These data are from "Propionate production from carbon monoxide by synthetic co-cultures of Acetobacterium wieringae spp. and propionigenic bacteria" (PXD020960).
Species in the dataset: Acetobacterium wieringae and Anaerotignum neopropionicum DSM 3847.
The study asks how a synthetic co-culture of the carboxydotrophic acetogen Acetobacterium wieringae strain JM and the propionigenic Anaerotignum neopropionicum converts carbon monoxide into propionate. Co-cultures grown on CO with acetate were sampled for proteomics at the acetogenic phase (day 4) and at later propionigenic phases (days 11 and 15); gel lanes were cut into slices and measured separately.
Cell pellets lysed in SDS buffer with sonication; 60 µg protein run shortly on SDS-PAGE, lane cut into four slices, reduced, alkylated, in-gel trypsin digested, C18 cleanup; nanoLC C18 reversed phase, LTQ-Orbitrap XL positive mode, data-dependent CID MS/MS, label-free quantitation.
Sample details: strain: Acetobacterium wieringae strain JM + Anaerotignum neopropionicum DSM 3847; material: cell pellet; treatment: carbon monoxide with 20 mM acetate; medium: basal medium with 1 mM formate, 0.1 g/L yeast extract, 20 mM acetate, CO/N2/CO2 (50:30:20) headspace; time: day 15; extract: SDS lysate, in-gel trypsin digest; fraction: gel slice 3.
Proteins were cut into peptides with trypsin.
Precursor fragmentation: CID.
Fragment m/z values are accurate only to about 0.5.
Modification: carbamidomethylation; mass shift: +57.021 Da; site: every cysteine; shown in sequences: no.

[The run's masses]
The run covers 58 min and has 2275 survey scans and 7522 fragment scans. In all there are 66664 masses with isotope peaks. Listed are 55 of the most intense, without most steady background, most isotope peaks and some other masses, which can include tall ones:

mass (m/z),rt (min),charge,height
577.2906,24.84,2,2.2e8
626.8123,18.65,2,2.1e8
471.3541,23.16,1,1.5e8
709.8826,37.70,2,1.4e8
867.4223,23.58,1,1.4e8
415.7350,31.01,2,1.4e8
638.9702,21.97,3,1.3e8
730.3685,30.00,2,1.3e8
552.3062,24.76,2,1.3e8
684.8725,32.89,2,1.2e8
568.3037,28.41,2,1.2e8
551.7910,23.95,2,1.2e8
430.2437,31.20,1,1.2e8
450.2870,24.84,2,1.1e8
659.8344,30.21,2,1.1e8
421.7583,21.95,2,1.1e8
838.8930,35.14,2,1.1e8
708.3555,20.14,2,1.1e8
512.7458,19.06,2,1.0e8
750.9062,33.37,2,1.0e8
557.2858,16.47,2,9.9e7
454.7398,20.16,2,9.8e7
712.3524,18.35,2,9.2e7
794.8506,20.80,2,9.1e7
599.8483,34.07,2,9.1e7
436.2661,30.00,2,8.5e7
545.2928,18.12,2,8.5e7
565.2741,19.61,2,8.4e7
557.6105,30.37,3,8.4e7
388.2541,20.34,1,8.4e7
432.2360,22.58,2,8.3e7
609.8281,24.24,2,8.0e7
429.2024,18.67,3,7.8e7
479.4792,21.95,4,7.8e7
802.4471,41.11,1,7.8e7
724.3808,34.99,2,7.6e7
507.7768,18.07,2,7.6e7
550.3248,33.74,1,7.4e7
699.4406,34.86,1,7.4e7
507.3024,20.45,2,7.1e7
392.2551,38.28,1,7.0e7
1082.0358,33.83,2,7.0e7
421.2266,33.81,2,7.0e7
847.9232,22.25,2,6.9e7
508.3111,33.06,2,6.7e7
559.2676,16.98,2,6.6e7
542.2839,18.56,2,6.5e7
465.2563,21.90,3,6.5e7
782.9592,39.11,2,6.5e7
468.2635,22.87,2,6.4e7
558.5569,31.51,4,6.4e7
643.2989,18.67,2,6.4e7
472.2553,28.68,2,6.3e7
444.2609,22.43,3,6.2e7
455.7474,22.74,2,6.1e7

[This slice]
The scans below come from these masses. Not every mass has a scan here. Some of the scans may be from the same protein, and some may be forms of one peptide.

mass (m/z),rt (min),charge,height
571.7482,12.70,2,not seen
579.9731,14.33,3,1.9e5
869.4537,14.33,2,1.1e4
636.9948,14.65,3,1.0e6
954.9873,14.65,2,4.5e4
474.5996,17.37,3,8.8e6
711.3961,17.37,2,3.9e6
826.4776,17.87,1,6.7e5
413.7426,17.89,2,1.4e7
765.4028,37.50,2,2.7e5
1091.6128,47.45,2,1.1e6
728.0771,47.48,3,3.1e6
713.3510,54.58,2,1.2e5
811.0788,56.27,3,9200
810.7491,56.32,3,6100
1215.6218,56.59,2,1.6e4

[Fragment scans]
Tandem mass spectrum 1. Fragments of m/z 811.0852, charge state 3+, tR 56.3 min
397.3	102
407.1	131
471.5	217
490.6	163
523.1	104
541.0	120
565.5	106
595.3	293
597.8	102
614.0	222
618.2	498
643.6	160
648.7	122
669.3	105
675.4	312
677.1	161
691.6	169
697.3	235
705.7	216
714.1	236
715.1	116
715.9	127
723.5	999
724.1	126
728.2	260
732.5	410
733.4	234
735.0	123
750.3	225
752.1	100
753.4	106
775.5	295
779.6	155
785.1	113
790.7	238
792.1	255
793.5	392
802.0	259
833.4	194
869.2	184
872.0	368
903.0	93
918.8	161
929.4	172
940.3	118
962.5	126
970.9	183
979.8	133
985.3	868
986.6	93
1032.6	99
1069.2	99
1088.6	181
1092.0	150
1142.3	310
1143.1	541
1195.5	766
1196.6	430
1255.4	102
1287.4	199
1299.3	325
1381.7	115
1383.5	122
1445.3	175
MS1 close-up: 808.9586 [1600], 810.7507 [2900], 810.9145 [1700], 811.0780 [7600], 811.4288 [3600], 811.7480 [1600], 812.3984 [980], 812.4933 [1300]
Sequences that fit: {"APGGITDLFIPIWSETGGQDDLK via the M+1 peak": "90%"}
From: MurNAc-LAA domain-containing protein (FXB42_04285, A0A5D0WT33, Acetobacterium wieringae)
Peak assignments: 618.2 y5+, 691.6 b13++, 714.1 y7-H2O+ or y13-H2O++, 723.5 y13++, 732.5 y7+, 733.4 y7+ isotope, 735.0 b14++, 833.4 y8+, 962.5 y9+, 970.9 b19++, 985.3 b10+, 1142.3 b22++, 1195.5 b12+, 1196.6 b12+ isotope, 1381.7 b13+

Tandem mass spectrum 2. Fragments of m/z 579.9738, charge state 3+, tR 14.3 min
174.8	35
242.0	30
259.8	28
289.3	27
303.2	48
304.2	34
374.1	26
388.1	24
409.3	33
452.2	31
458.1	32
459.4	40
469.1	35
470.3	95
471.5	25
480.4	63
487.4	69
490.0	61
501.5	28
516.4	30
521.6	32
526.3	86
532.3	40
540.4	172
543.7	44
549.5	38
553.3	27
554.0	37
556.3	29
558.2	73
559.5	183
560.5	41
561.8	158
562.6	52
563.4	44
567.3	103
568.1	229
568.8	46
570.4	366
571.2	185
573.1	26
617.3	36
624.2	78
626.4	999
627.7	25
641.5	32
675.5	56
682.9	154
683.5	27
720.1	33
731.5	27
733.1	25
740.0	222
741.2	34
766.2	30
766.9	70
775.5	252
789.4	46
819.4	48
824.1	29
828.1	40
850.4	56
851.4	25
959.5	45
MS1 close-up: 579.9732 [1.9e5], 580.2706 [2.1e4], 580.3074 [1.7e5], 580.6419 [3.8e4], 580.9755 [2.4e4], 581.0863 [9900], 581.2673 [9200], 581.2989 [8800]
Sequences that fit: {"TSANITATKPM[+15.9949]TASTVK": "99%"}
From: MurNAc-LAA domain-containing protein (FXB42_04285, A0A5D0WT33, Acetobacterium wieringae)
Peak assignments: 374.1 b4+, 470.3 b5-NH3+, 471.5 b5-NH3+ isotope, 540.4 y10++, 570.4 b6-H2O+, 571.2 b6-H2O+ isotope, 626.4 y12++, 682.9 y13++, 740.0 y14++, 775.5 y15++, 850.4 y8+, 851.4 y8+ isotope

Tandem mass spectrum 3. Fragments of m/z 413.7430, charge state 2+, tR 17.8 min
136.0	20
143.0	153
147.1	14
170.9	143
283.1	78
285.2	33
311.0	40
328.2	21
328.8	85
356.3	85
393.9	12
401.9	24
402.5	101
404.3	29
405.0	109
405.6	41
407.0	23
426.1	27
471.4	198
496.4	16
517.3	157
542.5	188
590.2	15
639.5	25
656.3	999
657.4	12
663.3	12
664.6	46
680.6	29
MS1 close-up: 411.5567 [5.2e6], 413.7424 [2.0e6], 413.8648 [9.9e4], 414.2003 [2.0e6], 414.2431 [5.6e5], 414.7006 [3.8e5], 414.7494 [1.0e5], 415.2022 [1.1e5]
Sequences that fit: {"GINAPGGIK": "98%"}
From: MurNAc-LAA domain-containing protein (FXB42_04285, A0A5D0WT33, Acetobacterium wieringae)
Peak assignments: 143.0 a2+, 147.1 y1+, 170.9 b2+, 285.2 b3+, 328.2 a4+, 328.8 y7++, 356.3 b4+, 405.0 precursor-H2O++, 471.4 y5+, 542.5 y6+, 639.5 y7-NH3+, 656.3 y7+, 657.4 y7+ isotope, 680.6 b8+

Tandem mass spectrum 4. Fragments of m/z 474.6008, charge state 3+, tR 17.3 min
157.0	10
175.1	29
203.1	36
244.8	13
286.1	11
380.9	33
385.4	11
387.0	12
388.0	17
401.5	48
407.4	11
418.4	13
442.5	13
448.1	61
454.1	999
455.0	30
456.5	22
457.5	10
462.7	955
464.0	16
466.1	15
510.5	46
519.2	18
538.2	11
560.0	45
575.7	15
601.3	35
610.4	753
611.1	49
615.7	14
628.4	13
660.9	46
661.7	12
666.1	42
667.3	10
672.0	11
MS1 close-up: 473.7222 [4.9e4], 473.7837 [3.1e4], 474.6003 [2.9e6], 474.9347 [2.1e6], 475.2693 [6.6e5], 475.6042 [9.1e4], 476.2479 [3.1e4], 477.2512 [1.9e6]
Sequences that fit: {"TTTVSGDKITATVK": "99%"}
From: MurNAc-LAA domain-containing protein (FXB42_04285, A0A5D0WT33, Acetobacterium wieringae)
Peak assignments: 175.1 a2+, 203.1 b2+, 380.9 y7++, 510.5 y10++, 560.0 y11++, 601.3 y12-H2O++, 610.4 y12++, 660.9 y13++

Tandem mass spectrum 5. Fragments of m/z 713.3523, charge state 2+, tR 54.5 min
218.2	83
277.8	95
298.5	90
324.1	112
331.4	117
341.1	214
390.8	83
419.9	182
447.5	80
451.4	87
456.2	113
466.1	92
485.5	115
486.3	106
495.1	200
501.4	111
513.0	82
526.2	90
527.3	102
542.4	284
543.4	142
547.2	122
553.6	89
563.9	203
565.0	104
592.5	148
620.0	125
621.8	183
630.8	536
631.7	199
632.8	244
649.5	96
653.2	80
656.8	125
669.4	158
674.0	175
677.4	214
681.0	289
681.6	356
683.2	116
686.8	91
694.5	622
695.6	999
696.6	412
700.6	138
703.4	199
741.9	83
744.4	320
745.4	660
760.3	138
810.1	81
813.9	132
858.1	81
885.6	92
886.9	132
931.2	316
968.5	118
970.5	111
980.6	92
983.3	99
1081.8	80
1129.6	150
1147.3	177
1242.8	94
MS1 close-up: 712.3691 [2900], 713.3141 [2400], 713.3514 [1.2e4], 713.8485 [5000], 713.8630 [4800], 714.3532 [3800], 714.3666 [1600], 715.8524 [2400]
Sequences that fit: {"M[+15.9949]ADQVLASVSEIF": "20%", "M[+15.9949]ADQVLASVSELF": "20%"}
Mass alone cannot separate the I and L versions.
From: MurNAc-LAA domain-containing protein (FXB42_04285, A0A5D0WT33, Acetobacterium wieringae), if the peptide is right
Peak assignments (first sequence): 495.1 y4+, 674.0 b6+, 681.0 y6+, 931.2 b9+, 1147.3 b11+

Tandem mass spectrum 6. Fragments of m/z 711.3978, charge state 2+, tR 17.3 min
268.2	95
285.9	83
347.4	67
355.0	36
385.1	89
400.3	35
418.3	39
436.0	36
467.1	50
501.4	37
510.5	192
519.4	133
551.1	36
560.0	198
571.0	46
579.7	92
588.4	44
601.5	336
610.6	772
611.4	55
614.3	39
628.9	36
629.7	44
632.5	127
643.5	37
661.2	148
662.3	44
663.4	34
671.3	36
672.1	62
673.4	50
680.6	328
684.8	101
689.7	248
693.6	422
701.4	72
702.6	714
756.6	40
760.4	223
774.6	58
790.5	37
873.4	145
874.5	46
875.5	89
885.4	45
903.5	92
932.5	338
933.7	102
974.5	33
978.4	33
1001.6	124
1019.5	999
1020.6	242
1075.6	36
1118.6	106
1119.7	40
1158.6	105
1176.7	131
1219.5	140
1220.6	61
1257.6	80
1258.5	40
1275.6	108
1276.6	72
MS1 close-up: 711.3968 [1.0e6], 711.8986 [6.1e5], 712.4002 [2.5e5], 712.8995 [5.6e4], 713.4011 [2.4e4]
The same neutral mass as scan 4, in a different charge state and at about the same time. The peaks in common include that scan's y10++, y11++, y12++ and y13++.
Sequences that fit: {"TTTVSGDKITATVK": "99%"}
From: MurNAc-LAA domain-containing protein (FXB42_04285, A0A5D0WT33, Acetobacterium wieringae)
Peak assignments: 285.9 b3-H2O+, 347.4 y3+, 385.1 b4-H2O+, 400.3 y4-H2O+, 418.3 y4+, 510.5 y10++, 519.4 y5+, 560.0 y11++, 601.5 y12-H2O++, 610.6 y12++, 614.3 y6-H2O+, 632.5 y6+, 661.2 y13++, 702.6 precursor-H2O++, 760.4 y7+, 790.5 b8+, 875.5 y8+, 885.4 b9-H2O+, 903.5 b9+, 932.5 y9+, 933.7 y9+ isotope, 1001.6 y10-H2O+, 1019.5 y10+, 1020.6 y10+ isotope, 1075.6 b11+, 1118.6 y11+, 1119.7 y11+ isotope, 1158.6 b12-H2O+, 1176.7 b12+, 1219.5 y12+, 1220.6 y12+ isotope, 1257.6 b13-H2O+, 1258.5 b13-H2O+ isotope, 1275.6 b13+, 1276.6 b13+ isotope

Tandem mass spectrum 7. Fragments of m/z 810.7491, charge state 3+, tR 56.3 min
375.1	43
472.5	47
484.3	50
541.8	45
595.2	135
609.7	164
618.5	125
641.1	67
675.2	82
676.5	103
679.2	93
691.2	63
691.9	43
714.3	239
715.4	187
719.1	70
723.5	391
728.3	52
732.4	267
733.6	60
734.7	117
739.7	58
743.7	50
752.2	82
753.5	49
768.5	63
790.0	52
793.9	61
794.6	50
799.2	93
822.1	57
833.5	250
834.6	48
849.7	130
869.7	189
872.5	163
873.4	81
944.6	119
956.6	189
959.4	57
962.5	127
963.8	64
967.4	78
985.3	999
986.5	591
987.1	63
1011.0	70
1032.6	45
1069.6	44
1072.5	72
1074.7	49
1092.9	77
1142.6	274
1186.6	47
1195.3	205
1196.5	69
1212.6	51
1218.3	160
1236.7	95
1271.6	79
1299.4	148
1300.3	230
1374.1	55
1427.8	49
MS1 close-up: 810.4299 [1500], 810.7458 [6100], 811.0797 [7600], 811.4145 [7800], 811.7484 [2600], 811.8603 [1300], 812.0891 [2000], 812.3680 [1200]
Sequences that fit: {"APGGITDLFIPIWSETGGQDDLK": "99%"}
From: MurNAc-LAA domain-containing protein (FXB42_04285, A0A5D0WT33, Acetobacterium wieringae)
Peak assignments: 375.1 y3+, 541.8 b11++, 618.5 y11++, 675.2 y12++ or y6+, 714.3 y7-H2O+ or y13-H2O++, 723.5 y13++, 732.4 y7+, 733.6 y7+ isotope, 833.5 y8+, 834.6 y8+ isotope, 869.7 b17-H2O++, 872.5 b9+, 873.4 b9+ isotope, 962.5 y9+, 1032.6 y10-NH3+, 1074.7 y19++, 1142.6 b22++, 1427.8 y13-H2O+

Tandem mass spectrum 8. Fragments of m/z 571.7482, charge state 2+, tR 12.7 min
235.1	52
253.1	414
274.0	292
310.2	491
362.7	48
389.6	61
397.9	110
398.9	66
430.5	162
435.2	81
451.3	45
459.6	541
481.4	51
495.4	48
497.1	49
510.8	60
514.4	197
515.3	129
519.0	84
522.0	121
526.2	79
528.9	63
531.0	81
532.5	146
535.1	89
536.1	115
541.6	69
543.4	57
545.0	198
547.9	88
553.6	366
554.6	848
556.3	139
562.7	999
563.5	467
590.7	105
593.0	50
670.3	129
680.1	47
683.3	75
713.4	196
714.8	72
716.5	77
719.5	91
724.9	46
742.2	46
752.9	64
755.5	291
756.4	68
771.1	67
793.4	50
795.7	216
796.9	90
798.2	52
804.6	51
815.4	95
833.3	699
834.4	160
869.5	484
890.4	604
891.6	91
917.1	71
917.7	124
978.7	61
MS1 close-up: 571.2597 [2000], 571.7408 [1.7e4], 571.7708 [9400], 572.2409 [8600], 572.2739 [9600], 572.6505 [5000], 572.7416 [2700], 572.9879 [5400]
Sequences that fit: {"DHGYTSGDYK": "90%"}
From: MurNAc-LAA domain-containing protein (FXB42_04285, A0A5D0WT33, Acetobacterium wieringae)
Peak assignments: 235.1 b2-H2O+, 253.1 b2+, 310.2 y2+, 514.4 y9++, 556.3 b5-H2O+, 562.7 precursor-H2O++, 670.3 y6+, 833.3 y7+ or b8+, 890.4 y8+, 891.6 y8+ isotope

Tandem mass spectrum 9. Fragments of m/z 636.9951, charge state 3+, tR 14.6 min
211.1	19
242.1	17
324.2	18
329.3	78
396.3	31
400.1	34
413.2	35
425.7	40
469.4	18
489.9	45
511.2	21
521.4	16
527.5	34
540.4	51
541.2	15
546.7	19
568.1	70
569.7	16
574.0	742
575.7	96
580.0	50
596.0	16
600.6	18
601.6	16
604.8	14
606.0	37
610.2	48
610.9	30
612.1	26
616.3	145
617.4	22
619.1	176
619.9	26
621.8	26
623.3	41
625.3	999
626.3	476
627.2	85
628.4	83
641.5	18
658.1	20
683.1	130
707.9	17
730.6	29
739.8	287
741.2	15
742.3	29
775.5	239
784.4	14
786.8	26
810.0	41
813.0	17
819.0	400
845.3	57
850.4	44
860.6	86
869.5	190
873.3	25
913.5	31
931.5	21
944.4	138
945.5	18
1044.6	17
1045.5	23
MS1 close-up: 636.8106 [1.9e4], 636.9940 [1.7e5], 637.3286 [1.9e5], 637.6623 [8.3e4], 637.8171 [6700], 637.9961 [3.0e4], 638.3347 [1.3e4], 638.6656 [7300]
Compared with scan 2, this peptide measures about 171.06 Da heavier. Shared peaks include scan 2's y8+, y13++, y14++ and y15++.
Sequences that fit: {"GNTSANITATKPM[+15.9949]TASTVK": "99%"}
From: MurNAc-LAA domain-containing protein (FXB42_04285, A0A5D0WT33, Acetobacterium wieringae)
Peak assignments: 329.3 y3-H2O+, 413.2 b5-H2O+, 425.7 y8++, 489.9 y9++, 574.0 y17-H2O+++, 575.7 y11++, 658.1 b7+, 683.1 y13++, 739.8 y14++, 742.3 b8-NH3+, 775.5 y15++, 819.0 y16++, 850.4 y8+, 860.6 y17-H2O++, 869.5 y17++, 913.5 b10-H2O+, 931.5 b10+

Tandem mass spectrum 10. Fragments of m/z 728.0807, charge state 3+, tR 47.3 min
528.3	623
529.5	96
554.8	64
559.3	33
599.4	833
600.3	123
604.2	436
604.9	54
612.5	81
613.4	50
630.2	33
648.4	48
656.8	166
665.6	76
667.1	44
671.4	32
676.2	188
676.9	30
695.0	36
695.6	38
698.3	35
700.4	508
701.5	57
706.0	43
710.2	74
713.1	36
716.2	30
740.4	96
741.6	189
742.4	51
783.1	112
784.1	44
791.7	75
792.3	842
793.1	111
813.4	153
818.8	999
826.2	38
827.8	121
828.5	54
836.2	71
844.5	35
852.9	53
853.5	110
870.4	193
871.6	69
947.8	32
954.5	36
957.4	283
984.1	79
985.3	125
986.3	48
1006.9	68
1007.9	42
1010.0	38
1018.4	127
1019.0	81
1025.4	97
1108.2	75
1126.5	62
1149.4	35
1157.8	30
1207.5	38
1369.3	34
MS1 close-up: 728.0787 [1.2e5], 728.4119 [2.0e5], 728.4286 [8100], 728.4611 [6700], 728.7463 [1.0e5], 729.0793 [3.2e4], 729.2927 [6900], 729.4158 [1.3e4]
Sequences that fit: {"AVVNENIITATVSGITAPNGIK": "90%"}
From: MurNAc-LAA domain-containing protein (FXB42_04285, A0A5D0WT33, Acetobacterium wieringae)
Peak assignments: 528.3 y5+, 529.5 y5+ isotope, 599.4 y6+, 600.3 y6+ isotope, 604.2 b12-H2O++, 665.6 y14++, 700.4 y7+, 701.5 y7+ isotope, 740.4 b7+, 792.3 b16++, 813.4 y8+, 818.8 b17-H2O++, 827.8 b17++, 853.5 b8+, 870.4 y9+, 954.5 b9+, 957.4 y10+, 1018.4 b21++, 1025.4 b10+, 1126.5 b11+, 1157.8 y12+

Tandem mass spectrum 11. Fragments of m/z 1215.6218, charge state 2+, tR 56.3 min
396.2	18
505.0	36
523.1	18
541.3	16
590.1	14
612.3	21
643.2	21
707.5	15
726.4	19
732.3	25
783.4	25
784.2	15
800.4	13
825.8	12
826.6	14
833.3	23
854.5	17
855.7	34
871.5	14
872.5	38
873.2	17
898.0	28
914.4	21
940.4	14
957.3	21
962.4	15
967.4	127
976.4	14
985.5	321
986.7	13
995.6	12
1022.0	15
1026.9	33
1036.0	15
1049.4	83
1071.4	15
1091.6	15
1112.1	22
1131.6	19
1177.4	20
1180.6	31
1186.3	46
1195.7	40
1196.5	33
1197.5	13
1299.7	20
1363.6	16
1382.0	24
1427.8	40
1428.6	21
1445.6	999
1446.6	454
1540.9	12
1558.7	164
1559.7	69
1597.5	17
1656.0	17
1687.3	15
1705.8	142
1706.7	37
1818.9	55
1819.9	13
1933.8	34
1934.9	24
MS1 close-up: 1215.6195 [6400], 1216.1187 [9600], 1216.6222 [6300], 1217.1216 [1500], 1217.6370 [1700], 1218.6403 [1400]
The same neutral mass as scan 7, in a different charge state and at about the same time. The peaks in common include that scan's b9+, y7+, y8+ and y9+.
Sequences that fit: {"APGGITDLFIPIWSETGGQDDLK": "99%"}
From: MurNAc-LAA domain-containing protein (FXB42_04285, A0A5D0WT33, Acetobacterium wieringae)
Peak assignments: 396.2 b5+, 612.3 b7+, 732.3 y7+, 833.3 y8+, 872.5 b9+, 962.4 y9+, 967.4 y17++ or b10-H2O+, 985.5 b10+, 986.7 b10+ isotope, 1049.4 y10+, 1180.6 y22++, 1195.7 b12+, 1196.5 b12+ isotope, 1427.8 y13-H2O+, 1445.6 y13+, 1446.6 y13+ isotope, 1558.7 y14+, 1559.7 y14+ isotope, 1705.8 y15+, 1706.7 y15+ isotope, 1818.9 y16+, 1819.9 y16+ isotope, 1933.8 y17+, 1934.9 y17+ isotope

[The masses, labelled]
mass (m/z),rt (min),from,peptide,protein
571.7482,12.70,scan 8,DHGYTSGDYK,MurNAc-LAA domain-containing protein (A0A5D0WT33)
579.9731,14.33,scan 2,TSANITATKPM[+15.9949]TASTVK,MurNAc-LAA domain-containing protein (A0A5D0WT33)
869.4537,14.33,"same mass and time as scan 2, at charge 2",TSANITATKPM[+15.9949]TASTVK,MurNAc-LAA domain-containing protein (A0A5D0WT33)
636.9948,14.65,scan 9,GNTSANITATKPM[+15.9949]TASTVK,MurNAc-LAA domain-containing protein (A0A5D0WT33)
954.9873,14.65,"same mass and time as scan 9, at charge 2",GNTSANITATKPM[+15.9949]TASTVK,MurNAc-LAA domain-containing protein (A0A5D0WT33)
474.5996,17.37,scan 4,TTTVSGDKITATVK,MurNAc-LAA domain-containing protein (A0A5D0WT33)
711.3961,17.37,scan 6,TTTVSGDKITATVK,MurNAc-LAA domain-containing protein (A0A5D0WT33)
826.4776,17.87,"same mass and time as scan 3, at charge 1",GINAPGGIK,MurNAc-LAA domain-containing protein (A0A5D0WT33)
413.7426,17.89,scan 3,GINAPGGIK,MurNAc-LAA domain-containing protein (A0A5D0WT33)
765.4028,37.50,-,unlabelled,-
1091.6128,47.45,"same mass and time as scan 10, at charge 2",AVVNENIITATVSGITAPNGIK,MurNAc-LAA domain-containing protein (A0A5D0WT33)
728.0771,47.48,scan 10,AVVNENIITATVSGITAPNGIK,MurNAc-LAA domain-containing protein (A0A5D0WT33)
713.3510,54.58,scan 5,M[+15.9949]ADQVLASVSEIF (only a guess),"MurNAc-LAA domain-containing protein (A0A5D0WT33), if the peptide is right"
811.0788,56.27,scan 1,APGGITDLFIPIWSETGGQDDLK via the M+1 peak,MurNAc-LAA domain-containing protein (A0A5D0WT33)
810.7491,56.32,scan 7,APGGITDLFIPIWSETGGQDDLK,MurNAc-LAA domain-containing protein (A0A5D0WT33)
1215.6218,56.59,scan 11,APGGITDLFIPIWSETGGQDDLK,MurNAc-LAA domain-containing protein (A0A5D0WT33)

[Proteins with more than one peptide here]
- Scans 1, 2, 3, 4, 6, 7, 8, 9, 10 and 11: 7 peptides of MurNAc-LAA domain-containing protein (FXB42_04285, A0A5D0WT33, Acetobacterium wieringae). These scans cover residues 269-282, 328-337, 390-412, 589-597 and 659-699 of its 941 residues. Scan 5 may belong here too.